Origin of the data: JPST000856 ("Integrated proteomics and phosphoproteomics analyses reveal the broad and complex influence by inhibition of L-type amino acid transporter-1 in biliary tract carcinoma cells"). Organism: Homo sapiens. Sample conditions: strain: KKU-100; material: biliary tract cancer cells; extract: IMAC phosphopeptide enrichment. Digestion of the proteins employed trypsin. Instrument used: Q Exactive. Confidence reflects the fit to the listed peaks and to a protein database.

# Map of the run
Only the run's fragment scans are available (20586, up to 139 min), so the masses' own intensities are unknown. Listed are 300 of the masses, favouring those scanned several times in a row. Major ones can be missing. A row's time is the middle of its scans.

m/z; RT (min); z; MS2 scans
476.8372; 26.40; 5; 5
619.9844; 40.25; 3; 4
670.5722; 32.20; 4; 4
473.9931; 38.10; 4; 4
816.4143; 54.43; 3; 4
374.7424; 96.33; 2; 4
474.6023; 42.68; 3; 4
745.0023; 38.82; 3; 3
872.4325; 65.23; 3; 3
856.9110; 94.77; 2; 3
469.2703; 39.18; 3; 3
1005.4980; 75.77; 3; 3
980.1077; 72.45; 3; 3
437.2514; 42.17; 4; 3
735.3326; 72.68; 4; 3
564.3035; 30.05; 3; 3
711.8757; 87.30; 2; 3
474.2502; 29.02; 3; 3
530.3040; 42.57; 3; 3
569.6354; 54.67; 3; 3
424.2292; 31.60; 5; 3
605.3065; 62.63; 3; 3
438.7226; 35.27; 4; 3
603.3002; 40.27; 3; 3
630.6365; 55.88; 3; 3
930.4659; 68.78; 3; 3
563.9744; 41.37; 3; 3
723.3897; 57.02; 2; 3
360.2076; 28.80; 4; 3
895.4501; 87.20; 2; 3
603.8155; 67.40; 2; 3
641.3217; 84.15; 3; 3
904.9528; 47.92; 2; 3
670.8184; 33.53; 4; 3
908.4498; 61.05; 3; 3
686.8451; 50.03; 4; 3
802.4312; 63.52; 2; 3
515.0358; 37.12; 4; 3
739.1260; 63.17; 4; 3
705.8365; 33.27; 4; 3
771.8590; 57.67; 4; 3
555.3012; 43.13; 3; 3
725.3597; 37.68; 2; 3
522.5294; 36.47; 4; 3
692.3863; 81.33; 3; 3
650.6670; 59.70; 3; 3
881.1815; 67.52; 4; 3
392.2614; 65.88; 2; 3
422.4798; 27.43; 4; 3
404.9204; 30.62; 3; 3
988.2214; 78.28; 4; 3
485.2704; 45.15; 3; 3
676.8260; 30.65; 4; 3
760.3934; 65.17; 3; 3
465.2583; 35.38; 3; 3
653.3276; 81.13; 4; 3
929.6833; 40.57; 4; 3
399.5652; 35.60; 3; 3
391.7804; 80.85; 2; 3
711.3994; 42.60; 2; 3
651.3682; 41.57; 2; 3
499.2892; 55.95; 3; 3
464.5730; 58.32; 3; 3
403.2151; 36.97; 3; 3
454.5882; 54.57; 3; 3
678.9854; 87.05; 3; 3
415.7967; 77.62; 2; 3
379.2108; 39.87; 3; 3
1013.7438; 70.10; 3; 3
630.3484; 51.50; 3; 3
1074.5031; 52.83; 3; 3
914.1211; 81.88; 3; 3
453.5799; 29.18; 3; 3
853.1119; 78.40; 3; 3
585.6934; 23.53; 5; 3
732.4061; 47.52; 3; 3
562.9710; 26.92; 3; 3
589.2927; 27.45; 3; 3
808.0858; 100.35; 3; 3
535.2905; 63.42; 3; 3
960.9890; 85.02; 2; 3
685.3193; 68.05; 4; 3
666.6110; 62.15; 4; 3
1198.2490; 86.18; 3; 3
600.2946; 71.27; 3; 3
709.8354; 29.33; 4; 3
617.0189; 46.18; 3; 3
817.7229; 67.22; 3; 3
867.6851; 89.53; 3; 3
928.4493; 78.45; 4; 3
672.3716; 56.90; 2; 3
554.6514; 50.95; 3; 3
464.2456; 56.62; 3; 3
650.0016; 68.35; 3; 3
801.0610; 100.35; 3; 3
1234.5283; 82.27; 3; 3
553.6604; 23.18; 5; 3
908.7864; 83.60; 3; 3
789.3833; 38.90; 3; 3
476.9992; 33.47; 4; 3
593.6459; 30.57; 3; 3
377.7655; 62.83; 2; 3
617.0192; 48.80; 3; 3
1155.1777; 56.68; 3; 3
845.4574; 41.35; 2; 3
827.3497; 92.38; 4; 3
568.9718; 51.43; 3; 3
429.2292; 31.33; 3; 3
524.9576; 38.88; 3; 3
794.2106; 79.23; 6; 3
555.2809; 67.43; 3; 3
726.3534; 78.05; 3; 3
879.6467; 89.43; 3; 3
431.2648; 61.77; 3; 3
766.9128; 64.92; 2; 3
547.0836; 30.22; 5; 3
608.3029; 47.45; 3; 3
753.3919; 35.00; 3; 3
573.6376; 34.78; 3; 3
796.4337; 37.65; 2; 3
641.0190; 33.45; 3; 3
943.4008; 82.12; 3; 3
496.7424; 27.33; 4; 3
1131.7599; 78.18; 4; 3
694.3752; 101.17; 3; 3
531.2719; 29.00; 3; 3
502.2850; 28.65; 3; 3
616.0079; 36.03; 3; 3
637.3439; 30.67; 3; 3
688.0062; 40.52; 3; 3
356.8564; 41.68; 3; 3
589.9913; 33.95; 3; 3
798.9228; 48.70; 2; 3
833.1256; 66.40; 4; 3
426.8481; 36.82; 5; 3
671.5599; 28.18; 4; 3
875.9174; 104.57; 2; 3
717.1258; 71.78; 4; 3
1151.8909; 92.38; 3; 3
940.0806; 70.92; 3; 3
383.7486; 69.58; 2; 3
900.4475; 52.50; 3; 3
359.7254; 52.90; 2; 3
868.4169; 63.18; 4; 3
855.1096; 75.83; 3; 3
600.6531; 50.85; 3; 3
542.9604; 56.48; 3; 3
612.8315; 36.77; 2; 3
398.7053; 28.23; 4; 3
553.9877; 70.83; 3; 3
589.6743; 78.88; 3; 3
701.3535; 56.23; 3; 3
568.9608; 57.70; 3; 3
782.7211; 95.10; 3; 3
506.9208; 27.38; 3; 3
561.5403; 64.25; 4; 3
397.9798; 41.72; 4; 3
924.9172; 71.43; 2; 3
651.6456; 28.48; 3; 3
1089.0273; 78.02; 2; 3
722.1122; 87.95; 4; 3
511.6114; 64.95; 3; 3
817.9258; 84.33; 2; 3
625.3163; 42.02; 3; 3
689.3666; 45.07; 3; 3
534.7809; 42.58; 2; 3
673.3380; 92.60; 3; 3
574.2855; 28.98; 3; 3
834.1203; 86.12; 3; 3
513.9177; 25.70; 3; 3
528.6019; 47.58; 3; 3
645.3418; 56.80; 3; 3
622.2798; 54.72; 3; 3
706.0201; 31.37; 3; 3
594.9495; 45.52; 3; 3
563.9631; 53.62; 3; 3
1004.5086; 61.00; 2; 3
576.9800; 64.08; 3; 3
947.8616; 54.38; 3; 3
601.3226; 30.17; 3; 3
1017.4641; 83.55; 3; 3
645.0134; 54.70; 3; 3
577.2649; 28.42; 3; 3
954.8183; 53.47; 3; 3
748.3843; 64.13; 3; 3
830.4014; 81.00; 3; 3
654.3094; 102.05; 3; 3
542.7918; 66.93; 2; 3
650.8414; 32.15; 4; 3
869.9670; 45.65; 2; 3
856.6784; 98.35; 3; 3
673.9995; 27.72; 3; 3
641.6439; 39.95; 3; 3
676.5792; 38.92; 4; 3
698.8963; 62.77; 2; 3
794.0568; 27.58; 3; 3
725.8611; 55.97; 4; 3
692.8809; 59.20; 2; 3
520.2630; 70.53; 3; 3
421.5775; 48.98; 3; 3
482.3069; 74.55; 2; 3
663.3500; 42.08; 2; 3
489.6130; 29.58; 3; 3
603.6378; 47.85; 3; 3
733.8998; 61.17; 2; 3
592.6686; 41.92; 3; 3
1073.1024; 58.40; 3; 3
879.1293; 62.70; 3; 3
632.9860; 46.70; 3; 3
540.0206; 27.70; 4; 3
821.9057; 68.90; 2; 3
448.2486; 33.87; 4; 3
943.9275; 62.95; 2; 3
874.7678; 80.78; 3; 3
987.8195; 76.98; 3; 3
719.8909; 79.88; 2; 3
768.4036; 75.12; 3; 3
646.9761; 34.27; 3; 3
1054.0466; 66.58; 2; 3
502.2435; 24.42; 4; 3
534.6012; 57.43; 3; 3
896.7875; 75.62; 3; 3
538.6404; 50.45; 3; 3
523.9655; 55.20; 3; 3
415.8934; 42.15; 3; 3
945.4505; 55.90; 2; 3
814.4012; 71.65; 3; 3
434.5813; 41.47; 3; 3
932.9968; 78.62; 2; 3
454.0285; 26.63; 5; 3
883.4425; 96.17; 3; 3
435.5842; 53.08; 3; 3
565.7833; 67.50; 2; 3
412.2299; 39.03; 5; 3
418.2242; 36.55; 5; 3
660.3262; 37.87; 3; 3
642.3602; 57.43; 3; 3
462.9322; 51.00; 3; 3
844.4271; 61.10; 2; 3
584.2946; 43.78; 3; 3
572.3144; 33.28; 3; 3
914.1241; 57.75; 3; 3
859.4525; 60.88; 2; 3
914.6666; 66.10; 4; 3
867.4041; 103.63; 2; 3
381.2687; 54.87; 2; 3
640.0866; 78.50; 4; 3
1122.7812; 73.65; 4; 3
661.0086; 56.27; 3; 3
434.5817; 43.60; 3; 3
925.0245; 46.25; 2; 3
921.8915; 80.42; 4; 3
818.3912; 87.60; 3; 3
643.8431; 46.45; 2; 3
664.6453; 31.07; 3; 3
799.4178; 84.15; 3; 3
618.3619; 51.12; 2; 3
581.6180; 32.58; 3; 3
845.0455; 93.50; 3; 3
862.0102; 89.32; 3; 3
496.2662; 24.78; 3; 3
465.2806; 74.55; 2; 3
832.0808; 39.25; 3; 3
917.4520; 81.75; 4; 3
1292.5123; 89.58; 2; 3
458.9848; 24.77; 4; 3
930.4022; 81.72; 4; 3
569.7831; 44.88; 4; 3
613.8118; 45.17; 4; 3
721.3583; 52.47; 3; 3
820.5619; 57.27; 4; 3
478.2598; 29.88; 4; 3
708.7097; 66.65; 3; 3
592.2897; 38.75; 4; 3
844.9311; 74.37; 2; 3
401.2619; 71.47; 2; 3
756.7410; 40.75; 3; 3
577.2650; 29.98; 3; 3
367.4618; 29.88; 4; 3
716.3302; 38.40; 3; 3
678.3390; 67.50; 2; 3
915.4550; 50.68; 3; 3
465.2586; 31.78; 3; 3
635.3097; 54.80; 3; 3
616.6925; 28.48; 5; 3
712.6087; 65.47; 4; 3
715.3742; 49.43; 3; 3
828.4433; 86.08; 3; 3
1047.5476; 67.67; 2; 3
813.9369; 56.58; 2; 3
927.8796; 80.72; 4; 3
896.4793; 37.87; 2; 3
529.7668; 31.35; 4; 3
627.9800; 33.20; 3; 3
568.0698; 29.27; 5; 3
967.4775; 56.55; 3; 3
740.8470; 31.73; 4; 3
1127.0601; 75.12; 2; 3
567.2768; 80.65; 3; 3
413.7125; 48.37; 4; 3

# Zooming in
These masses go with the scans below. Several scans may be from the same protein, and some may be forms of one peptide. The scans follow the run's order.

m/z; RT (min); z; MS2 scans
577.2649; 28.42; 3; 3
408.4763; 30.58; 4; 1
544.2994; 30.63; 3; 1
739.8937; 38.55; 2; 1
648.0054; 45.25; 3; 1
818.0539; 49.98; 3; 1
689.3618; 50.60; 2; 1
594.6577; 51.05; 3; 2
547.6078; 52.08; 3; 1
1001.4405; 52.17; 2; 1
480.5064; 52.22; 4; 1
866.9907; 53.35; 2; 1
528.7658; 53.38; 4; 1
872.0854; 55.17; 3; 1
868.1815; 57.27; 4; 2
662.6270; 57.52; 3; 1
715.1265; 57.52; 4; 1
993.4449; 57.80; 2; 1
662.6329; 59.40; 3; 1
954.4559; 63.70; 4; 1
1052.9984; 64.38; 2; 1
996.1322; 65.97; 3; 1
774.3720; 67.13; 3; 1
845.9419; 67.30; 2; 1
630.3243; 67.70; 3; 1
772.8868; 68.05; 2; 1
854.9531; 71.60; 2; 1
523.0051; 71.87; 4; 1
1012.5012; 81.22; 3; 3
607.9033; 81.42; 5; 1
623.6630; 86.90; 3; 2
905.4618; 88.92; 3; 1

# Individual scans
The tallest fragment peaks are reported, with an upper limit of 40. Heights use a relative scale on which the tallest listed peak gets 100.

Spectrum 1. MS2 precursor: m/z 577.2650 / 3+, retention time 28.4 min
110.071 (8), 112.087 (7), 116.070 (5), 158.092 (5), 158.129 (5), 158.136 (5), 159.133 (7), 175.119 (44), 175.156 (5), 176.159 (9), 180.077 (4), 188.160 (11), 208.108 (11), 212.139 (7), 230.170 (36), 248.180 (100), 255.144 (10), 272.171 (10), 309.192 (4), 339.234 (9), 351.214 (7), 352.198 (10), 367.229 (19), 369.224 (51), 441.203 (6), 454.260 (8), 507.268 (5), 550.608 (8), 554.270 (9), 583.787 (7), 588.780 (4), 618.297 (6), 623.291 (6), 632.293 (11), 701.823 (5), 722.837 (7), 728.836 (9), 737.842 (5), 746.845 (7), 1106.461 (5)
Proposed peptide: no peptide assigned

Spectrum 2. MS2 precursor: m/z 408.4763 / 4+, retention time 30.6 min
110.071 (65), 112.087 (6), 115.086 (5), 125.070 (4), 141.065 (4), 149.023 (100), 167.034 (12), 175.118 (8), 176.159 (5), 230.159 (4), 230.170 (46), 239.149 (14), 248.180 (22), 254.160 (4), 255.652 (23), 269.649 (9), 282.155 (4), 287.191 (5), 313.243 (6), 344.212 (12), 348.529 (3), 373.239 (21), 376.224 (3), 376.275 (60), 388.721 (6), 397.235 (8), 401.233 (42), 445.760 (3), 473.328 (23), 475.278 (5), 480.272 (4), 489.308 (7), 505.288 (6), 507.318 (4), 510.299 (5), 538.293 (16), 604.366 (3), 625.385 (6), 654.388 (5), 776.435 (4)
Proposed peptide: [+229.1629]-GGGHVRPS[+79.9663]TPK[+229.1629] - 70%; [+229.1629]-GGGHVRPST[+79.9663]PK[+229.1629] - 30%
Annotation, assuming the first:
110.071  immonium H
112.087  immonium R-NH3
230.170  intact tag
254.160  internal RP
269.649  b4 2+
287.191  b1
344.212  b2
373.239  a3
376.275  y1
388.721  b6-NH3 2+
397.235  b6 2+
401.233  b3
445.760  b7 2+
473.328  y2
480.272  b8-H3PO4 2+
510.299  a4
538.293  b4
776.435  b6-NH3

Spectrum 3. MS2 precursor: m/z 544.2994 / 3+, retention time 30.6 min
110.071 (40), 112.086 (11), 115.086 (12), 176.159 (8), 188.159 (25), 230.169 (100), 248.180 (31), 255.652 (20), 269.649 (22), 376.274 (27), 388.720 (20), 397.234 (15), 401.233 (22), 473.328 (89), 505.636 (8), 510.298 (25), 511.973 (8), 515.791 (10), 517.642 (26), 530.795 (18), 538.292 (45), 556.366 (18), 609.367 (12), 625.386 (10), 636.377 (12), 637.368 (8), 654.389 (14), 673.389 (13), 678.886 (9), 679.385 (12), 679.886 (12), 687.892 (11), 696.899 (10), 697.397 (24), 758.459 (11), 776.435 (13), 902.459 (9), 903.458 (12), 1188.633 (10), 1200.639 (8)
Proposed peptide: [+229.1629]-GGGHVRPST[+79.9663]PK[+229.1629] - 95%
Annotation:
110.071  immonium H
112.086  immonium R-NH3
230.169  intact tag
269.649  b4 2+
376.274  y1
388.720  b6-NH3 2+
397.234  b6 2+
401.233  b3
473.328  y2
510.298  a4
530.795  b9-H3PO4 2+
538.292  b4
556.366  y3-H3PO4
776.435  b6-NH3

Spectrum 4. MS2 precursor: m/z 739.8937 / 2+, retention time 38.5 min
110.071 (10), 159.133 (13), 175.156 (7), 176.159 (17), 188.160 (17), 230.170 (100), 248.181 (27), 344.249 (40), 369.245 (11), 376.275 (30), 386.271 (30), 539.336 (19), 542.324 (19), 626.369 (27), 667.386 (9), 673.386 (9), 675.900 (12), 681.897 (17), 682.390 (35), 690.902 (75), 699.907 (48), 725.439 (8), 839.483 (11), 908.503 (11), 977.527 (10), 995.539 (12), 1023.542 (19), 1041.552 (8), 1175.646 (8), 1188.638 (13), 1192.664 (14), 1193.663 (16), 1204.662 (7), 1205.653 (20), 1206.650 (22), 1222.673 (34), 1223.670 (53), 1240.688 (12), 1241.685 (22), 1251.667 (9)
Proposed peptide: [+229.1629]-RSS[+79.9663]NVSYK[+229.1629] - 90%; [+229.1629]-RS[+79.9663]SNVSYK[+229.1629] - 5%
Annotation, assuming the first:
230.170  intact tag
376.275  y1
386.271  b1
539.336  y2
542.324  b3-H3PO4
626.369  y3
690.902  precursor-H3PO4 2+
725.439  y4
839.483  y5
908.503  y6-H3PO4
995.539  y7-H3PO4

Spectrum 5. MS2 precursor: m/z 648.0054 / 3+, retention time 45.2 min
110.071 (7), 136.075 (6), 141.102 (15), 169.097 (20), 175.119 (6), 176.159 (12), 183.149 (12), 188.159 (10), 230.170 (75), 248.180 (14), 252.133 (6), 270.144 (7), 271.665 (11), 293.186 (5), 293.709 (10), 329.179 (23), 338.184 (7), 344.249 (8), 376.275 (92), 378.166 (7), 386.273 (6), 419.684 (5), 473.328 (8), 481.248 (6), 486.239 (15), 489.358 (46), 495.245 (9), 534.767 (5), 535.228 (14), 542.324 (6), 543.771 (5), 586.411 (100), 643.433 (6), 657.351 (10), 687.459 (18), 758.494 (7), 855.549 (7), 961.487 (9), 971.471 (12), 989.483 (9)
Proposed peptide: [+229.1629]-RSS[+79.9663]DTSGSPATPLK[+229.1629] - 55%; [+229.1629]-RS[+79.9663]SDTSGSPATPLK[+229.1629] - 40%
Annotation, assuming the first:
141.102  internal PA-CO
169.097  internal PA
230.170  intact tag
252.133  internal PAT-H2O
270.144  internal PAT
271.665  b3-H3PO4 2+
293.709  y3 2+
329.179  b4-H3PO4 2+
376.275  y1
378.166  b4 2+
386.273  b1
419.684  b5-H2O 2+
489.358  y2
495.245  b8-H3PO4 2+
535.228  b8-H2O 2+
542.324  b3-H3PO4
543.771  b9-H3PO4 2+
586.411  y3
657.351  b4-H3PO4
687.459  y4
758.494  y5
855.549  y6
989.483  b8-H3PO4

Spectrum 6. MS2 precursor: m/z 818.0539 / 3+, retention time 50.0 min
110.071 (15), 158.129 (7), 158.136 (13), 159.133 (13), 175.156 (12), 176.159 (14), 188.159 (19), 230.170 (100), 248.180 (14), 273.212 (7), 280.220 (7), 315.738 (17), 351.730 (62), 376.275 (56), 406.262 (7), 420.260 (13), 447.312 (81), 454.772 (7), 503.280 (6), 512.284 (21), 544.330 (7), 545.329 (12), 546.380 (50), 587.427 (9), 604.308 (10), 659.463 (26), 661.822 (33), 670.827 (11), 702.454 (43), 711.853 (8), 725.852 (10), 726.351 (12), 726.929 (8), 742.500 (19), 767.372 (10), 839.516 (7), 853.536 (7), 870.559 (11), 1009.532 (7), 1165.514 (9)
Proposed peptide: [+229.1629]-K[+229.1629]DHS[+79.9663]DS[+79.9663]DDQM[+15.9949]LVAK[+229.1629] - 99%
Annotation:
110.071  immonium H
230.170  intact tag
351.730  b2 2+
376.275  y1
420.260  b3 2+
447.312  y2
454.772  b4-H3PO4 2+
512.284  b5-H3PO4 2+
546.380  y3
587.427  b1
659.463  y4
702.454  b2
742.500  y5-CH4SO
839.516  b3
870.559  y6-CH4SO

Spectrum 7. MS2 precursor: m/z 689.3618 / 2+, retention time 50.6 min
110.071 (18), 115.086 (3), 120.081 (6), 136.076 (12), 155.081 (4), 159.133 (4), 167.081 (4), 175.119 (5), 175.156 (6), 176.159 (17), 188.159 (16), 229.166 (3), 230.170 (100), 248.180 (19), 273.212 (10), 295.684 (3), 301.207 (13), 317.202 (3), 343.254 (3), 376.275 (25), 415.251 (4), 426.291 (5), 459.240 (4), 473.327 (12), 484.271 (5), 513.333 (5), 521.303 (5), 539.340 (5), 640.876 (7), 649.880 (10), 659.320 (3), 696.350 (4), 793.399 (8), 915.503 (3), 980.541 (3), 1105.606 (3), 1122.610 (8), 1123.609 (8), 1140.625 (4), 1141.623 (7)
Proposed peptide: [+229.1629]-ANS[+79.9663]SGLYK[+229.1629] - 80%; [+229.1629]-ANSS[+79.9663]GLYK[+229.1629] - 15%
Annotation, assuming the first:
136.076  immonium Y
230.170  intact tag
273.212  a1
301.207  b1
376.275  y1
415.251  b2
484.271  b3-H3PO4
539.340  y2

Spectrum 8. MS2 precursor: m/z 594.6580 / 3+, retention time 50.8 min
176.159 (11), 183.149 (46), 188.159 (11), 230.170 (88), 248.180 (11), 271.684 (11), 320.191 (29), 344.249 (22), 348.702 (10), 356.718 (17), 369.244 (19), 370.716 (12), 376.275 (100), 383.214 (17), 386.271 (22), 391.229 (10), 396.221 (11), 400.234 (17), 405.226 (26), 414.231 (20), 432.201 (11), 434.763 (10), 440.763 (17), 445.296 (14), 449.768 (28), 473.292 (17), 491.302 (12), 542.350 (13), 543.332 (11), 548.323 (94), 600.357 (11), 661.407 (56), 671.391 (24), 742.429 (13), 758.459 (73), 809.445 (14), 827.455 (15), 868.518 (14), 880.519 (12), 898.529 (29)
Proposed peptide: [+229.1629]-RPSS[+79.9663]TSVPLGDK[+229.1629] - 65%; [+229.1629]-RPS[+79.9663]STSVPLGDK[+229.1629] - 25%; [+229.1629]-RPSST[+79.9663]SVPLGDK[+229.1629] - 10%
Annotation, assuming the first:
230.170  intact tag
320.191  b4-H3PO4 2+
370.716  b5-H3PO4 2+
376.275  y1
386.271  b1
414.231  b6-H3PO4 2+
473.292  y2-H2O
491.302  y2
548.323  y3
661.407  y4
758.459  y5
827.455  b6-H3PO4

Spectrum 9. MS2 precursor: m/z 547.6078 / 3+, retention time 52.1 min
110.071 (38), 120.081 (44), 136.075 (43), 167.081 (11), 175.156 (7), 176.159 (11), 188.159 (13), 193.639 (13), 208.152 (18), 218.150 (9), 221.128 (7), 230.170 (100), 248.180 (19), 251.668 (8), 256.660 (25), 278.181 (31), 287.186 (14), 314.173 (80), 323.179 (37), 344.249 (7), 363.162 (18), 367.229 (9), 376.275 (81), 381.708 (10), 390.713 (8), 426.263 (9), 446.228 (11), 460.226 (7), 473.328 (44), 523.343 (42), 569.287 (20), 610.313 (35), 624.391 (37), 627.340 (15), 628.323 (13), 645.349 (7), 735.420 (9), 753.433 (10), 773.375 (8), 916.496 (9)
Proposed peptide: [+229.1629]-RGS[+79.9663]DYETFK[+229.1629] - 99%
Annotation:
120.081  immonium F
136.075  immonium Y
193.639  b1 2+
230.170  intact tag
256.660  b3-H3PO4 2+
314.173  b4-H3PO4 2+
363.162  b4 2+
376.275  y1
426.263  b2-NH3
460.226  b6-H3PO4 2+
523.343  y2
624.391  y3
627.340  b4-H3PO4
735.420  y4-H2O
753.433  y4
916.496  y5

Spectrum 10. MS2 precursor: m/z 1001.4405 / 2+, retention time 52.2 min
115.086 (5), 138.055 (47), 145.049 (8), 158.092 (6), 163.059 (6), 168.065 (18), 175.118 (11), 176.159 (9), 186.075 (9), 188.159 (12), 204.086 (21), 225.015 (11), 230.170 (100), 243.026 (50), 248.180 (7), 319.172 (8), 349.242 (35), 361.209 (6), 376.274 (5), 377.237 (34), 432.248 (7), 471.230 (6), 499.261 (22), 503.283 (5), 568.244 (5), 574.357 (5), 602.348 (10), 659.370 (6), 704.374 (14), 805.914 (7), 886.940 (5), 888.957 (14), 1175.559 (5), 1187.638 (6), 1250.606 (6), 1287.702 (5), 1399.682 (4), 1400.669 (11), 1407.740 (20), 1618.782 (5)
Proposed peptide: [+229.1629]-FPQGPPSQM[+15.9949]GS[+79.9663]PM[+15.9949]GSR - 60%; [+229.1629]-FPQGPPS[+79.9663]QM[+15.9949]GSPM[+15.9949]GSR - 25%
Annotation, assuming the first:
158.092  y1-NH3
175.118  y1
230.170  intact tag
319.172  y3
349.242  a1
377.237  b1
499.261  y5-CH4SO
574.357  a3
602.348  b3
659.370  b4

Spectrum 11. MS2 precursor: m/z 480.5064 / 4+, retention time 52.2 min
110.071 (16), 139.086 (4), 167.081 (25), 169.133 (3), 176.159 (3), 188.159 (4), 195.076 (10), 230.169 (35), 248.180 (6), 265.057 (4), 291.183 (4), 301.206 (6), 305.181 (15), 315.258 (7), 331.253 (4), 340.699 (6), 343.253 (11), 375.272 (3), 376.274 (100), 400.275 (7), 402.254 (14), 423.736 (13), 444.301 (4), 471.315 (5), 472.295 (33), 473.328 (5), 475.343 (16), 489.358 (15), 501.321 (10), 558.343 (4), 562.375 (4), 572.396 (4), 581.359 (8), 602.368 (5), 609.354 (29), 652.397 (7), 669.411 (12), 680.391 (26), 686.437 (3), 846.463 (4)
Proposed peptide: [+229.1629]-IEHAPS[+79.9663]PSSGGTLK[+229.1629] - 85%; [+229.1629]-IEHAPSPSSGGT[+79.9663]LK[+229.1629] - 10%
Annotation, assuming the first:
110.071  immonium H
230.169  intact tag
265.057  internal PS[+79.9663]
305.181  b3 2+
315.258  a1
340.699  b4 2+
343.253  b1
376.274  y1
423.736  b6-H3PO4 2+
444.301  a2
472.295  b2
489.358  y2
572.396  y3-H2O
581.359  a3
609.354  b3
652.397  a4
680.391  b4
686.437  y5-H2O
846.463  b6-H3PO4

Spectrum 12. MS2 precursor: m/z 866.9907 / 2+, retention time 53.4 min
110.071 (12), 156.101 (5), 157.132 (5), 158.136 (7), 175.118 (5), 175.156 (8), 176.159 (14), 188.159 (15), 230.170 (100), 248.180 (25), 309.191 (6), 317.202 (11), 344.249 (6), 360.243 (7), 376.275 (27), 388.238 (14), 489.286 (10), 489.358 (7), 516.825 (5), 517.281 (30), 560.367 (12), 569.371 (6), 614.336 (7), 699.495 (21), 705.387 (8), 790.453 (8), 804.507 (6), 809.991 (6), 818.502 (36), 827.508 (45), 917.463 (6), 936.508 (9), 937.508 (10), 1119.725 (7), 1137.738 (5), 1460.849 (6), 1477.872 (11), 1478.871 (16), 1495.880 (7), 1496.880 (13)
Proposed peptide: [+229.1629]-SAEPPRS[+79.9663]PLLK[+229.1629] - 99%
Annotation:
230.170  intact tag
317.202  b1
360.243  a2
376.275  y1
388.238  b2
489.286  a3
489.358  y2
517.281  b3
614.336  b4
699.495  y4
936.508  b7-H3PO4
937.508  b7-H3PO4 M+1

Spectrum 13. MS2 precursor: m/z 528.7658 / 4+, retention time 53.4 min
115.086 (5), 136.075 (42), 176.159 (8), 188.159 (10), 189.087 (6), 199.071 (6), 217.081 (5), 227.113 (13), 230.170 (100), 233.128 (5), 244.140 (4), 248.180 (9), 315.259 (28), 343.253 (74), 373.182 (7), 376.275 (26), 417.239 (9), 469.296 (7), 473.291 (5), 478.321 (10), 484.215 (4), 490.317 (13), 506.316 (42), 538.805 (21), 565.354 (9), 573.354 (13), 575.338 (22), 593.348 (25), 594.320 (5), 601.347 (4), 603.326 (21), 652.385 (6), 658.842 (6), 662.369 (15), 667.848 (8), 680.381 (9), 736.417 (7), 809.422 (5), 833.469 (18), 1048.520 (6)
Proposed peptide: [+229.1629]-LYSSEESRPYT[+79.9663]NK[+229.1629] - 98%
Annotation:
136.075  immonium Y
189.087  internal SE-CO
199.071  internal SE-H2O
217.081  internal SE
230.170  intact tag
244.140  internal SR
315.259  a1
343.253  b1
373.182  internal ESR
376.275  y1
417.239  y5-H3PO4 2+
473.291  y2-NH3
478.321  a2
490.317  y2
506.316  b2
538.805  y7-H3PO4 2+
565.354  a3
573.354  y3-H3PO4
575.338  b3-H2O
593.348  b3
603.326  y8-H3PO4 2+
652.385  a4
662.369  b4-H2O
667.848  y9-H3PO4 2+
680.381  b4
736.417  y4-H3PO4
809.422  b5
833.469  y5-H3PO4

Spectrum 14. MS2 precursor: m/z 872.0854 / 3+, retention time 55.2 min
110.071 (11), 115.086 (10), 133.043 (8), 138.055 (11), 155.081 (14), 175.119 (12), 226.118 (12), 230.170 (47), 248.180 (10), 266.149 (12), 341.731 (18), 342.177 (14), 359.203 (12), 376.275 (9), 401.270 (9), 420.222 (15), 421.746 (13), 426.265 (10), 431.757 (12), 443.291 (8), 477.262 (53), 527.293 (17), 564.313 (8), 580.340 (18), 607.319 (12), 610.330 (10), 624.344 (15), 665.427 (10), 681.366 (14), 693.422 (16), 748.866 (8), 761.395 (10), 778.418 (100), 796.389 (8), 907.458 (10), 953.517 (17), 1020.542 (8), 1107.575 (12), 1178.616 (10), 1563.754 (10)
Proposed peptide: [+229.1629]-GRPGLC[+57.0215]T[+79.9663]PQC[+57.0215]ASLEPGPPAPSR - 99%
Annotation:
133.043  immonium C(cam)
155.081  internal PG
175.119  y1
226.118  internal PQ
230.170  intact tag
266.149  internal PPA
342.177  y3-NH3
359.203  y3
420.222  internal PGPPA
426.265  b2-NH3
443.291  b2
477.262  b7-H3PO4 2+
527.293  y5
580.340  b4-NH3
607.319  y6-NH3
624.344  y6
681.366  y7
693.422  b5-NH3
748.866  b12-H3PO4 2+
761.395  y8-NH3
778.418  y8
907.458  y9
953.517  b7-H3PO4
1020.542  y10
1107.575  y11
1178.616  y12
1563.754  y15

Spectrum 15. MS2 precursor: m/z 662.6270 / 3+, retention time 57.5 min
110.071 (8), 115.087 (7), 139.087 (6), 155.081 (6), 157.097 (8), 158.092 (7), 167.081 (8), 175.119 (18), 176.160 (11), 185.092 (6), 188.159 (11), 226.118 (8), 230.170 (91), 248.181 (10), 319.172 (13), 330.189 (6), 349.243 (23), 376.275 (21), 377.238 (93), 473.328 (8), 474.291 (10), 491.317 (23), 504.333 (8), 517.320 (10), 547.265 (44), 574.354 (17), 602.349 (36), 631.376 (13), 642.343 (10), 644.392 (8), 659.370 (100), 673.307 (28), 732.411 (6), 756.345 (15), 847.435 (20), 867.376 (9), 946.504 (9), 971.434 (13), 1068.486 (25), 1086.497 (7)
Proposed peptide: [+229.1629]-FPQGPPSQM[+15.9949]GS[+79.9663]PMGSR - 90%
Annotation:
155.081  internal GP
157.097  internal PS-CO
158.092  y1-NH3
167.081  internal PS-H2O
175.119  y1
185.092  internal PS
226.118  internal PQ
230.170  intact tag
319.172  y3
349.243  a1
377.238  b1
474.291  b2
547.265  y5
574.354  a3
602.349  b3
631.376  a4
642.343  b4-NH3
659.370  b4
673.307  y7-H3PO4
756.345  y15-H3PO4 2+

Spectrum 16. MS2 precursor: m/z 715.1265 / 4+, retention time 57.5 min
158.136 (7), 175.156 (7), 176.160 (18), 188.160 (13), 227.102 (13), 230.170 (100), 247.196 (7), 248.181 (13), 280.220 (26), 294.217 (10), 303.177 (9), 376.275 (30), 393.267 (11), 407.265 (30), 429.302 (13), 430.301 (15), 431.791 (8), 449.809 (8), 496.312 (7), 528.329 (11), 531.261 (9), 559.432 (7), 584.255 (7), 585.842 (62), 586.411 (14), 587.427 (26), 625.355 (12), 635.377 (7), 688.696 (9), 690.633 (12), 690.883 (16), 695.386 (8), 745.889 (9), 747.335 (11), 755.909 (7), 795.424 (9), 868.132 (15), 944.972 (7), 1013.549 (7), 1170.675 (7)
Proposed peptide: [+229.1629]-K[+229.1629]PEIEDVGS[+79.9663]DEEEEK[+229.1629]K[+229.1629] - 99%
Annotation:
227.102  internal PE
230.170  intact tag
294.217  b1 2+
376.275  y1
407.265  b3 2+
431.791  y3 2+
496.312  y4 2+
528.329  b5 2+
559.432  a1
584.255  internal PEIED
585.842  b6 2+
587.427  b1
625.355  y6 2+
635.377  b7 2+
690.633  precursor-H3PO4 4+
690.883  precursor-H3PO4 4+ M+1
745.889  y9-H3PO4 2+
755.909  b10-H3PO4 2+
795.424  y10-H3PO4 2+
1170.675  b6

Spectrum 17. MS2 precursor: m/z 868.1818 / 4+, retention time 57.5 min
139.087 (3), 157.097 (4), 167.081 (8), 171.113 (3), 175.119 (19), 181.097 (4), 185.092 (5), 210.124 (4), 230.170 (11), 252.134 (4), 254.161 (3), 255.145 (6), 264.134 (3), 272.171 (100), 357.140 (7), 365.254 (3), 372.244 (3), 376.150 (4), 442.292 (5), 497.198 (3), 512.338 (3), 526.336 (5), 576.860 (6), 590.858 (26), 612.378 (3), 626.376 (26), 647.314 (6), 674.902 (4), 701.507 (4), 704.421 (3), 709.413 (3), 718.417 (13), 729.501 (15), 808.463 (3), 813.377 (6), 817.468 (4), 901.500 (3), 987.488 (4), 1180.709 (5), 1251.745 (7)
Proposed peptide: [+229.1629]-AAK[+229.1629]PGPAEAPSPTASPSGDAS[+79.9663]PPATAPYDPR - 35%; [+229.1629]-AAK[+229.1629]PGPAEAPSPTAS[+79.9663]PSGDASPPATAPYDPR - 25%; [+229.1629]-AAK[+229.1629]PGPAEAPS[+79.9663]PTASPSGDASPPATAPYDPR - 20%; [+229.1629]-AAK[+229.1629]PGPAEAPSPTASPS[+79.9663]GDASPPATAPYDPR - 5%
Annotation, assuming the first:
157.097  internal PS-CO
167.081  internal PS-H2O
175.119  y1
185.092  internal PS
230.170  intact tag
252.134  internal PGP
254.161  y2-H2O
255.145  y2-NH3
272.171  y2
357.140  internal PSGD
365.254  b3 2+
372.244  b2
376.150  internal PYD
442.292  b5 2+
512.338  internal K[+229.1629]PG
526.336  b7 2+
590.858  b8 2+
626.376  b9 2+
647.314  y5
674.902  b10 2+
701.507  a3
709.413  b11-H2O 2+
718.417  b11 2+
729.501  b3
808.463  b13-H2O 2+
817.468  b13 2+
987.488  y9
1180.709  b8
1251.745  b9

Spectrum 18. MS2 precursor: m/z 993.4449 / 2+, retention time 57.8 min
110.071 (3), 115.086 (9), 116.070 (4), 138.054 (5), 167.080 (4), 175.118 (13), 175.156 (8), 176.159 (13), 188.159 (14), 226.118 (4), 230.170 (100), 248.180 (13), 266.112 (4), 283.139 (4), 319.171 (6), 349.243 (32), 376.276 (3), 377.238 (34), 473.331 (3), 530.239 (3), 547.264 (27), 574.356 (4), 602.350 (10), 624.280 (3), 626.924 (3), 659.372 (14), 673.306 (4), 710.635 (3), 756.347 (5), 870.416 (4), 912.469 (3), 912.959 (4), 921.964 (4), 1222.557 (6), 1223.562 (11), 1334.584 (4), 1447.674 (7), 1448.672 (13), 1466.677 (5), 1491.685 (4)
The same neutral mass as scan 15, in a different charge state and at about the same time. Recurring here: scan 15's b1, b3, b4, y1, y3 and y5.
Proposed peptide: [+229.1629]-FPQGPPSQM[+15.9949]GS[+79.9663]PMGSR - 90%
Annotation:
175.118  y1
230.170  intact tag
283.139  internal PQG
319.171  y3
349.243  a1
377.238  b1
530.239  y5-NH3
547.264  y5
574.356  a3
602.350  b3
659.372  b4
673.306  y7-H3PO4

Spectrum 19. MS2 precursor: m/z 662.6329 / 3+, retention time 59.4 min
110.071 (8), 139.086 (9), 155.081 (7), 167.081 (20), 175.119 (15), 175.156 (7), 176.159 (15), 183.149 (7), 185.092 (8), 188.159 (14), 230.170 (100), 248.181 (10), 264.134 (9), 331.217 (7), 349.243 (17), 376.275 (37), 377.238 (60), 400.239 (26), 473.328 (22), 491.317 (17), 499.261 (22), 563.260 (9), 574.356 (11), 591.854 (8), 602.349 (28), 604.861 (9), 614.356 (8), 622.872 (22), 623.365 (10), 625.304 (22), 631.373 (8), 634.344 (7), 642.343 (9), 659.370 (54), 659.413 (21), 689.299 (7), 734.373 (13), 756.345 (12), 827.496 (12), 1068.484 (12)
Same neutral mass as scan 18, at another charge, but 2 min later. A modification may sit on another residue here, which would move the fragments between the two sites. Recurring here: that scan's b1, b3, b4 and y1.
Proposed peptide: [+229.1629]-FPQGPPSQMGS[+79.9663]PM[+15.9949]GSR - 85%
Annotation:
175.119  y1
230.170  intact tag
349.243  a1
377.238  b1
499.261  y5-CH4SO
563.260  y5
574.356  a3
602.349  b3
631.373  a4
642.343  b4-NH3
659.370  b4
689.299  y7-H3PO4
756.345  y15-H3PO4 2+

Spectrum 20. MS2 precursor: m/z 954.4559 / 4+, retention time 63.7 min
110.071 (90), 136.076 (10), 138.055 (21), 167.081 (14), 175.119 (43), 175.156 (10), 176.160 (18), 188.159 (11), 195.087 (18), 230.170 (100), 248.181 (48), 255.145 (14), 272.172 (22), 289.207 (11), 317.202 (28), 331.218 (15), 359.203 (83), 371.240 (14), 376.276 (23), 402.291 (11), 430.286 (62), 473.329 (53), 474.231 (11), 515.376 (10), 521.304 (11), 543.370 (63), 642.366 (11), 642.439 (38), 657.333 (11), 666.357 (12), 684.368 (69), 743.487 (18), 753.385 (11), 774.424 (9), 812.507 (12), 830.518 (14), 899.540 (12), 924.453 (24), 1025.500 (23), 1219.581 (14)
Proposed peptide: [+229.1629]-SLIVTSSTS[+79.9663]PT[+79.9663]LPRPHSPLHGHTGNS[+79.9663]PLDSPR - 45%; [+229.1629]-SLIVTSST[+79.9663]S[+79.9663]PTLPRPHSPLHGHTGNS[+79.9663]PLDSPR - 40%; [+229.1629]-SLIVTSST[+79.9663]SPT[+79.9663]LPRPHSPLHGHTGNS[+79.9663]PLDSPR - 5%
Annotation, assuming the first:
110.071  immonium H
175.119  y1
195.087  internal HG
230.170  intact tag
255.145  y2-NH3
272.172  y2
289.207  a1
317.202  b1
359.203  y3
402.291  a2
430.286  b2
474.231  y4
515.376  a3
543.370  b3
642.439  b4
666.357  y6-H2O
684.368  y6
743.487  b5
753.385  y7-H3PO4
812.507  b6-H2O
830.518  b6
899.540  b7-H2O
924.453  y9-H3PO4
1025.500  y10-H3PO4
1219.581  y12-H3PO4

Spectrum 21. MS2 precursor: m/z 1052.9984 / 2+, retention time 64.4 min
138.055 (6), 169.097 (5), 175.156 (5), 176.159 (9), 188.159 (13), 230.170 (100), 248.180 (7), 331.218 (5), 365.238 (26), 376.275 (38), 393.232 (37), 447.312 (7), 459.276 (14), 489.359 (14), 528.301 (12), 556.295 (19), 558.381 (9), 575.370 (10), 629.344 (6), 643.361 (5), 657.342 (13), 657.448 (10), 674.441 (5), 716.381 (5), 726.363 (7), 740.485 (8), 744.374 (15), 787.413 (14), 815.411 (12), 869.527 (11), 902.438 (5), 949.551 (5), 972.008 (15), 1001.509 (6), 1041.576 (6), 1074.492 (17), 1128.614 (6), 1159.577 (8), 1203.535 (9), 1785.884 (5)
Proposed peptide: [+229.1629]-YYTSASGDEM[+15.9949]VS[+79.9663]LK[+229.1629] - 99%
Annotation:
230.170  intact tag
365.238  a1
376.275  y1
393.232  b1
489.359  y2
528.301  a2
556.295  b2
558.381  y3-H3PO4
629.344  a3
657.342  b3
657.448  y4-H3PO4
716.381  a4
726.363  b4-H2O
744.374  b4
787.413  a5
815.411  b5
902.438  b6
1074.492  b8
1203.535  b9

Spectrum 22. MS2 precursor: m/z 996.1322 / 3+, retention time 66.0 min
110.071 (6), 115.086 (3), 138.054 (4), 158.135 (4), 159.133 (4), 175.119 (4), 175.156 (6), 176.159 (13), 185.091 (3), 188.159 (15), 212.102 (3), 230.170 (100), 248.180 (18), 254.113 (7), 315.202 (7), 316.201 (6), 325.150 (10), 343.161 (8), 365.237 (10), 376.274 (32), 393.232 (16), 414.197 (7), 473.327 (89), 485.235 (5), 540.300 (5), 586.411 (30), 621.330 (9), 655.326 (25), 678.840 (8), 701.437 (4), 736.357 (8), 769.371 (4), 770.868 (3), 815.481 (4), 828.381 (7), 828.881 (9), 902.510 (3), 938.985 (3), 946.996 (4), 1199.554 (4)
Proposed peptide: [+229.1629]-YFDNK[+229.1629]DDDS[+79.9663]DTETSNDLPK[+229.1629] - 98%
Annotation:
230.170  intact tag
343.161  internal NDL
365.237  a1
376.274  y1
393.232  b1
473.327  y2
540.300  b2
586.411  y3
621.330  b6 2+
655.326  b3
678.840  b7 2+
701.437  y4
736.357  b8 2+
769.371  b4
770.868  b9-H3PO4 2+
815.481  y5
828.381  b10-H3PO4 2+
828.881  b10-H3PO4 2+ M+1
902.510  y6

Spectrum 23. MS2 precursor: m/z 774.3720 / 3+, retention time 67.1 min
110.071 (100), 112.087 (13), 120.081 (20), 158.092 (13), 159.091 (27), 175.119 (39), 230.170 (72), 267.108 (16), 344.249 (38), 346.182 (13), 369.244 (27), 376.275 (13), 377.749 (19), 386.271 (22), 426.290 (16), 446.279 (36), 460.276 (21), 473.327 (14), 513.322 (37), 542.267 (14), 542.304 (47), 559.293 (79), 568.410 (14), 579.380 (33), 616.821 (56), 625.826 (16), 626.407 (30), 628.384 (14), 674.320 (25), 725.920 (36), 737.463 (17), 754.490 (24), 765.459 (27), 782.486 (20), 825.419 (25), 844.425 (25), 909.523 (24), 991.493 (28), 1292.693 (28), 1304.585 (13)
Proposed peptide: [+229.1629]-RPLWHES[+79.9663]DFAVDNVGNR - 99%
Annotation:
110.071  immonium H
112.087  immonium R-NH3
120.081  immonium F
158.092  y1-NH3
159.091  immonium W
175.119  y1
230.170  intact tag
267.108  internal HE
346.182  y3
386.271  b1
460.276  b5 2+
542.267  y5-NH3
559.293  y5
568.410  a3
579.380  b3-NH3
616.821  b8-H3PO4 2+
674.320  y6
754.490  a4
765.459  b4-NH3
782.486  b4
844.425  y8
991.493  y9
1304.585  y12-H3PO4

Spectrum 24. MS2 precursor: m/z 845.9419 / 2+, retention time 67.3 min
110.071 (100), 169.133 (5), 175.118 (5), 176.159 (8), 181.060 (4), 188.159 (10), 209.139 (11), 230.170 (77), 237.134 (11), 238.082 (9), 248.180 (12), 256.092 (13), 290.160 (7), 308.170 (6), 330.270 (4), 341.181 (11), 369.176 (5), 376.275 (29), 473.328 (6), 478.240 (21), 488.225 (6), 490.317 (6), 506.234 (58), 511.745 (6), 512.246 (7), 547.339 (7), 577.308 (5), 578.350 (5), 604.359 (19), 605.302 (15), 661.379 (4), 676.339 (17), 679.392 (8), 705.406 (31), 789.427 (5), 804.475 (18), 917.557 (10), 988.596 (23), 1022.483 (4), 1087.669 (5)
Proposed peptide: [+42.0106]-S[+79.9663]SGIHVALVTGGNK[+229.1629] - 60%; [+42.0106]-SS[+79.9663]GIHVALVTGGNK[+229.1629] - 35%
Annotation, assuming the first:
110.071  immonium H
209.139  internal HV-CO
230.170  intact tag
237.134  internal HV
256.092  b3-H3PO4
308.170  internal GIH
369.176  b4-H3PO4
376.275  y1
490.317  y2
506.234  b5-H3PO4
547.339  y3
604.359  y4
605.302  b6-H3PO4
676.339  b7-H3PO4
705.406  y5
789.427  b8-H3PO4
804.475  y6
917.557  y7
988.596  y8
1087.669  y9

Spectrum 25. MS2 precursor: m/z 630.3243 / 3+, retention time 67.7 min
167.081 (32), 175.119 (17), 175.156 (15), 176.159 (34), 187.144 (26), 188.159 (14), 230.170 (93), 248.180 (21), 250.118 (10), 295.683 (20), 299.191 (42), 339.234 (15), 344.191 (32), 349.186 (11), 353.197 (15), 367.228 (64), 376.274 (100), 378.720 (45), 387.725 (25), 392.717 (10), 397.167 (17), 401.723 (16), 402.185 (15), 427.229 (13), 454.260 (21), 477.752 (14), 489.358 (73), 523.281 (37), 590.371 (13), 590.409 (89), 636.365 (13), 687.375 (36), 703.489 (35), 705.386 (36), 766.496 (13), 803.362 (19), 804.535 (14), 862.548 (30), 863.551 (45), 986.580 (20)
Proposed peptide: [+229.1629]-HSS[+79.9663]IS[+79.9663]PSTLTLK[+229.1629] - 95%
Annotation:
230.170  intact tag
339.234  a1
367.228  b1
376.274  y1
402.185  b5-H3PO4 2+
454.260  b2
489.358  y2
523.281  b3-H3PO4
590.409  y3
636.365  b4-H3PO4
703.489  y4
803.362  b5-H3PO4
804.535  y5

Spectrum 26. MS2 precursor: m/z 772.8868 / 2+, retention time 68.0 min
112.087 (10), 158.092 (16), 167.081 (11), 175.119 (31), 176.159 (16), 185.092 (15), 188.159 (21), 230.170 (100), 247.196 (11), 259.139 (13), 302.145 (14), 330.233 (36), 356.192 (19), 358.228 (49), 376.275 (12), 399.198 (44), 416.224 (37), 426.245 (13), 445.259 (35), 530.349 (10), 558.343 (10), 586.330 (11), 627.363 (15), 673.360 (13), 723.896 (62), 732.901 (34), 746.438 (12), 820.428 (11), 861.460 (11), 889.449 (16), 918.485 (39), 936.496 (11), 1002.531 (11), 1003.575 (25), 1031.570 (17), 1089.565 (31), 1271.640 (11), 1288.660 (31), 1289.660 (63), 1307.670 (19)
Proposed peptide: [+229.1629]-QSIS[+79.9663]FSGLPSGR - 99%
Annotation:
112.087  immonium R-NH3
158.092  y1-NH3
167.081  internal PS-H2O
175.119  y1
185.092  internal PS
230.170  intact tag
302.145  y3-NH3
330.233  a1
358.228  b1
399.198  y4-NH3
416.224  y4
445.259  b2
530.349  a3
558.343  b3
586.330  y6
627.363  b4-H3PO4
673.360  y7
723.896  precursor-H3PO4 2+
820.428  y8
861.460  b6-H3PO4
889.449  y9-H3PO4
918.485  b7-H3PO4
1002.531  y10-H3PO4
1031.570  b8-H3PO4
1089.565  y11-H3PO4

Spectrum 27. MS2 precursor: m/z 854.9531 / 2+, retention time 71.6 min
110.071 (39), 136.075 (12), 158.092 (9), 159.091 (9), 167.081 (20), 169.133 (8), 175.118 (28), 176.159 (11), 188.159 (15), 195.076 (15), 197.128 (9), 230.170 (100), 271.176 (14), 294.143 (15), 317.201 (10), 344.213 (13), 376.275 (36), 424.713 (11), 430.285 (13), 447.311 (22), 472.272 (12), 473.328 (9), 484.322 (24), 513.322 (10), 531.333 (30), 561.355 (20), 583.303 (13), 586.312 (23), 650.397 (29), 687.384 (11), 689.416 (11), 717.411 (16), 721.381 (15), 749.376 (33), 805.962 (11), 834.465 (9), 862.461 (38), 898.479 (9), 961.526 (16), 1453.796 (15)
Proposed peptide: [+229.1629]-NQNYLVPS[+79.9663]PVLR - 99%
Annotation:
136.075  immonium Y
158.092  y1-NH3
175.118  y1
230.170  intact tag
271.176  y2-NH3
344.213  b1
472.272  b2
484.322  y4
586.312  b3
650.397  y6-H3PO4
721.381  a4
749.376  b4
805.962  precursor-H3PO4 2+
834.465  a5
862.461  b5
961.526  b6

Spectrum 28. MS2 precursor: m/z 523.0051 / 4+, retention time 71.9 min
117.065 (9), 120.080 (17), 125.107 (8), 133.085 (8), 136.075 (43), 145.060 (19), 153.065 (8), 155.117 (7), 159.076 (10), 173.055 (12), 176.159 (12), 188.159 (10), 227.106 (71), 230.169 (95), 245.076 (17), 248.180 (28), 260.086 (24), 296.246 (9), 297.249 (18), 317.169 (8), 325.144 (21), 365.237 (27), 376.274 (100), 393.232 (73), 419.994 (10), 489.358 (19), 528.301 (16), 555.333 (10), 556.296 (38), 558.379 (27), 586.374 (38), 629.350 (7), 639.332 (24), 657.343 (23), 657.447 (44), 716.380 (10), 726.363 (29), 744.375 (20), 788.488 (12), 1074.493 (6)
Relative to scan 21, the neutral mass is about 15.99 Da lighter. Shared peaks include that scan's b1, b2, b3, b4, b8, y1 and y2.
Proposed peptide: [+229.1629]-YYTSASGDEMVS[+79.9663]LK[+229.1629] - 99%
Annotation:
117.065  internal SG-CO
136.075  immonium Y
145.060  internal SG
159.076  internal SA
173.055  internal GD
230.169  intact tag
245.076  internal DE
260.086  internal SGD
365.237  a1
376.274  y1
393.232  b1
489.358  y2
528.301  a2
556.296  b2
558.379  y3-H3PO4
629.350  a3
639.332  b3-H2O
657.343  b3
657.447  y4-H3PO4
716.380  a4
726.363  b4-H2O
744.375  b4
788.488  y5-H3PO4
1074.493  b8

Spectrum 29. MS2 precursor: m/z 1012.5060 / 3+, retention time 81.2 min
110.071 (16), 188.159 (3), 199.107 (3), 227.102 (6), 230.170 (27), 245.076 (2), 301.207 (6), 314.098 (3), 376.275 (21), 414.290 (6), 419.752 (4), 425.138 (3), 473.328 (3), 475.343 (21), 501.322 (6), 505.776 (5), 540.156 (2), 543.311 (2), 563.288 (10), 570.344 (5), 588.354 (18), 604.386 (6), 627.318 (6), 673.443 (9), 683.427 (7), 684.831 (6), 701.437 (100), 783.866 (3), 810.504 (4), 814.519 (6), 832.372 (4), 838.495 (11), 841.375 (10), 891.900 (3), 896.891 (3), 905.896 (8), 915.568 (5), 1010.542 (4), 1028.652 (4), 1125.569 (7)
Proposed peptide: [+229.1629]-ALSSLHGDDQDS[+79.9663]EDEVLTIPEVK[+229.1629] - 90%
Annotation:
110.071  immonium H
199.107  internal PE-CO
227.102  internal PE
230.170  intact tag
245.076  internal ED
301.207  b1
376.275  y1
414.290  b2
419.752  b6 2+
425.138  internal HGDD
473.328  a3
475.343  y2
501.322  b3
505.776  b8 2+
563.288  b9 2+
570.344  b4-H2O
588.354  b4
604.386  y3
627.318  b10 2+
673.443  a5
683.427  b5-H2O
684.831  b11 2+
701.437  b5
783.866  b13-H3PO4 2+
810.504  a6
814.519  y5
838.495  b6
841.375  b14-H3PO4 2+
905.896  b15-H3PO4 2+
915.568  y6
1010.542  b8
1028.652  y7
1125.569  b9

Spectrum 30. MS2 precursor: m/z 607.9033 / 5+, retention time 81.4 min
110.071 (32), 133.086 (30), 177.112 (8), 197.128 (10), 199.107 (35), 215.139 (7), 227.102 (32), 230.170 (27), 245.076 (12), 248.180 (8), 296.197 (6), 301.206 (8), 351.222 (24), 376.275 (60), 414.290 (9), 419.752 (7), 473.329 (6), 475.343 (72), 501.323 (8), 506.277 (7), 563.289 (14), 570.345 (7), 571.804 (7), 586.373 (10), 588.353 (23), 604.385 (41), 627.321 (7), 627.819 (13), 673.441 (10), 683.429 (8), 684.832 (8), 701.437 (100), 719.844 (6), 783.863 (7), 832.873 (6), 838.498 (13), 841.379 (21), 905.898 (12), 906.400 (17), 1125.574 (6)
The same neutral mass as scan 29, at another charge and at about the same time. The peaks in common include that scan's b6 2+, b9, b9 2+, b10 2+, b11 2+, y1, y2 and y3.
Proposed peptide: [+229.1629]-ALSSLHGDDQDS[+79.9663]EDEVLTIPEVK[+229.1629] - 99%
Annotation:
110.071  immonium H
197.128  internal LT-H2O
199.107  internal PE-CO
215.139  internal LT
227.102  internal PE
230.170  intact tag
245.076  internal ED
301.206  b1
351.222  y4 2+
376.275  y1
414.290  b2
419.752  b6 2+
473.329  a3
475.343  y2
501.323  b3
563.289  b9 2+
570.345  b4-H2O
586.373  y3-H2O
588.353  b4
604.385  y3
627.321  b10 2+
673.441  a5
683.429  b5-H2O
684.832  b11 2+
701.437  b5
783.863  b13-H3PO4 2+
838.498  b6
841.379  b14-H3PO4 2+
905.898  b15-H3PO4 2+
906.400  b15-H3PO4 2+ M+1
1125.574  b9

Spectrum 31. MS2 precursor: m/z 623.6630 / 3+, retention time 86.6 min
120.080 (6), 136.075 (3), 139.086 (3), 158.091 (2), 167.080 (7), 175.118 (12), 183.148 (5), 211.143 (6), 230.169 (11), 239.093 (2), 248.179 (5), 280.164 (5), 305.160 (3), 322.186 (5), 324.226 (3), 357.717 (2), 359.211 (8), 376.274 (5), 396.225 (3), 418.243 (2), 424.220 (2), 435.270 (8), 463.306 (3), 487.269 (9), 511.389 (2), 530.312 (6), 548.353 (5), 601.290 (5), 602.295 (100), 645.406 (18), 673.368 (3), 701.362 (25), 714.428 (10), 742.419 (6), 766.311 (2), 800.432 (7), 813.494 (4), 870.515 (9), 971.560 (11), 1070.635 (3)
Proposed peptide: [+229.1629]-EQDVVTGVS[+79.9663]PLLFR - 99%
Annotation:
120.080  immonium F
158.091  y1-NH3
175.118  y1
183.148  internal PL-CO
211.143  internal PL
230.169  intact tag
305.160  y2-NH3
322.186  y2
324.226  internal PLL
357.717  y6-H3PO4 2+
359.211  b1
418.243  y3-NH3
435.270  y3
487.269  b2
548.353  y4
602.295  b3
645.406  y5
673.368  a4
701.362  b4
714.428  y6-H3PO4
800.432  b5
813.494  y7-H3PO4
870.515  y8-H3PO4
971.560  y9-H3PO4
1070.635  y10-H3PO4

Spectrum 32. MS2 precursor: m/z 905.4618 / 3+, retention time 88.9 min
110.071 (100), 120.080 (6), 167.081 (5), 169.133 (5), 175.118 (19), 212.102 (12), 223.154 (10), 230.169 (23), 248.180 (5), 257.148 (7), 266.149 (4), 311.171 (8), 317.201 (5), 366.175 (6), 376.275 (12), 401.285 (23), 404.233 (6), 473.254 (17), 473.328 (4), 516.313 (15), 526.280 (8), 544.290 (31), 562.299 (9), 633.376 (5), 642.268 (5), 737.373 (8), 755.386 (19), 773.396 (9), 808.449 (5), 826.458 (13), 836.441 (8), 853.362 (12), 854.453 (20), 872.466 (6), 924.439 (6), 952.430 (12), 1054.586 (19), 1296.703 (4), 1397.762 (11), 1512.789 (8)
Proposed peptide: [+229.1629]-SSS[+79.9663]APNVHINTIEPVNIDDLIR with an M+1 precursor - 95%
Annotation:
110.071  immonium H
175.118  y1
212.102  internal PN
230.169  intact tag
311.171  internal PNV
317.201  b1
401.285  y3
404.233  b2
473.254  b3-H3PO4
516.313  y4
544.290  b4-H3PO4
642.268  b4
755.386  b6-H3PO4
853.362  b6
854.453  b7-H3PO4
872.466  precursor-H3PO4 3+
924.439  a7
952.430  b7
1054.586  y9
1296.703  y11
1397.762  y12

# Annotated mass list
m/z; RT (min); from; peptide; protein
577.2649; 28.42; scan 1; unknown; -
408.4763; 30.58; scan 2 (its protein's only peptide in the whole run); [+229.1629]-GGGHVRPS[+79.9663]TPK[+229.1629] (site uncertain); PPP1R26 (rests on one peptide)
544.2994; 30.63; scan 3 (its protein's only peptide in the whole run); [+229.1629]-GGGHVRPST[+79.9663]PK[+229.1629]; PPP1R26 (rests on one peptide)
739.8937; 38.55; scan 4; [+229.1629]-RSS[+79.9663]NVSYK[+229.1629] (site uncertain); IGF2R
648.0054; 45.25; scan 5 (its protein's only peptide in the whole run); [+229.1629]-RSS[+79.9663]DTSGSPATPLK[+229.1629] (site uncertain); APBB1IP (rests on one peptide)
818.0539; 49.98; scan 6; [+229.1629]-K[+229.1629]DHS[+79.9663]DS[+79.9663]DDQM[+15.9949]LVAK[+229.1629]; GPATCH2
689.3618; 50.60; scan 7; [+229.1629]-ANS[+79.9663]SGLYK[+229.1629] (site uncertain); ZNF639
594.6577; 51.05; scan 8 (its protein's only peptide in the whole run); [+229.1629]-RPSS[+79.9663]TSVPLGDK[+229.1629] (site uncertain); NDE1 (rests on one peptide)
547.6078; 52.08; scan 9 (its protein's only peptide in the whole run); [+229.1629]-RGS[+79.9663]DYETFK[+229.1629]; RETSAT (rests on one peptide)
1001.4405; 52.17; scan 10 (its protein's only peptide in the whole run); [+229.1629]-FPQGPPSQM[+15.9949]GS[+79.9663]PM[+15.9949]GSR (site uncertain); PSPC1 (rests on one peptide)
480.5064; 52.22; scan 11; [+229.1629]-IEHAPS[+79.9663]PSSGGTLK[+229.1629] (site uncertain); CDK13
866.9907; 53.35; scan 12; [+229.1629]-SAEPPRS[+79.9663]PLLK[+229.1629]; MAST2 (or a close relative)
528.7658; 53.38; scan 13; [+229.1629]-LYSSEESRPYT[+79.9663]NK[+229.1629]; CDK13
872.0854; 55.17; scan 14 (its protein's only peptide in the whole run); [+229.1629]-GRPGLC[+57.0215]T[+79.9663]PQC[+57.0215]ASLEPGPPAPSR; TYSND1 (rests on one peptide)
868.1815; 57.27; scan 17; [+229.1629]-AAK[+229.1629]PGPAEAPSPTASPSGDAS[+79.9663]PPATAPYDPR (site uncertain); ZC3H4
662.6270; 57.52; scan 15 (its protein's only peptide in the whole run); [+229.1629]-FPQGPPSQM[+15.9949]GS[+79.9663]PMGSR; PSPC1 (rests on one peptide)
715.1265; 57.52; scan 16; [+229.1629]-K[+229.1629]PEIEDVGS[+79.9663]DEEEEK[+229.1629]K[+229.1629]; HSP90AA1 (or a close relative)
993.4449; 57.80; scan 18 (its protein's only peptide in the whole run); [+229.1629]-FPQGPPSQM[+15.9949]GS[+79.9663]PMGSR; PSPC1 (rests on one peptide)
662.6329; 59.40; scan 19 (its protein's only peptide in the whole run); [+229.1629]-FPQGPPSQMGS[+79.9663]PM[+15.9949]GSR; PSPC1 (rests on one peptide)
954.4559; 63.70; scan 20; [+229.1629]-SLIVTSSTS[+79.9663]PT[+79.9663]LPRPHSPLHGHTGNS[+79.9663]PLDSPR (site uncertain); MAST2
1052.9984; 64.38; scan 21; [+229.1629]-YYTSASGDEM[+15.9949]VS[+79.9663]LK[+229.1629]; HSP90AA1
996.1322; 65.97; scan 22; [+229.1629]-YFDNK[+229.1629]DDDS[+79.9663]DTETSNDLPK[+229.1629]; ZNF639
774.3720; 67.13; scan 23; [+229.1629]-RPLWHES[+79.9663]DFAVDNVGNR; GPATCH2
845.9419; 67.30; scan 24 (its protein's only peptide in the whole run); [+42.0106]-S[+79.9663]SGIHVALVTGGNK[+229.1629] (site uncertain); CBR1 (rests on one peptide)
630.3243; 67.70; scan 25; [+229.1629]-HSS[+79.9663]IS[+79.9663]PSTLTLK[+229.1629]; CDK13
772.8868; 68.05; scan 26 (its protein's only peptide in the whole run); [+229.1629]-QSIS[+79.9663]FSGLPSGR; ZFP36 (rests on one peptide)
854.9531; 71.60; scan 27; [+229.1629]-NQNYLVPS[+79.9663]PVLR; ZNF639
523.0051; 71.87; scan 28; [+229.1629]-YYTSASGDEMVS[+79.9663]LK[+229.1629]; HSP90AA1
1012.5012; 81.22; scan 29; [+229.1629]-ALSSLHGDDQDS[+79.9663]EDEVLTIPEVK[+229.1629]; IGF2R
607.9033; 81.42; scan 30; [+229.1629]-ALSSLHGDDQDS[+79.9663]EDEVLTIPEVK[+229.1629]; IGF2R
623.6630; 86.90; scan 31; [+229.1629]-EQDVVTGVS[+79.9663]PLLFR; MAST2
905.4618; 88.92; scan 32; [+229.1629]-SSS[+79.9663]APNVHINTIEPVNIDDLIR with an M+1 precursor; BRAF

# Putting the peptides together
- Scans 4, 29 and 30: 2 peptides of Cation-independent mannose-6-phosphate receptor (IGF2R, P11717). These scans cover residues 2345-2352 and 2398-2420 of its 2491 residues.
- Scans 6 and 23: 2 peptides of G patch domain-containing protein 2 (GPATCH2, Q9NW75). These scans cover residues 112-125 and 140-156 of its 528 residues.
- Scans 7, 22 and 27: 3 peptides of Zinc finger protein 639 (ZNF639, Q9UID6). These scans cover residues 52-70, 81-92 and 198-205 of its 485 residues.
- Scans 11, 13 and 25: 3 peptides of Cyclin-dependent kinase 13 (CDK13, Q14004). These scans cover residues 435-446, 520-533 and 861-873 of its 1512 residues.
- Scans 12, 20 and 31: 3 peptides of Microtubule-associated serine/threonine-protein kinase 2 (MAST2, Q6P0Q8). These scans cover residues 58-71, 175-206 and 1393-1403 of its 1798 residues. 1 of the peptides could also come from a close relative.
- Scans 16, 21 and 28: 2 peptides of Heat shock protein HSP 90-alpha (HSP90AA1, P07900). These scans cover residues 255-270 and 465-478 of its 732 residues. 1 of the peptides could also come from a close relative.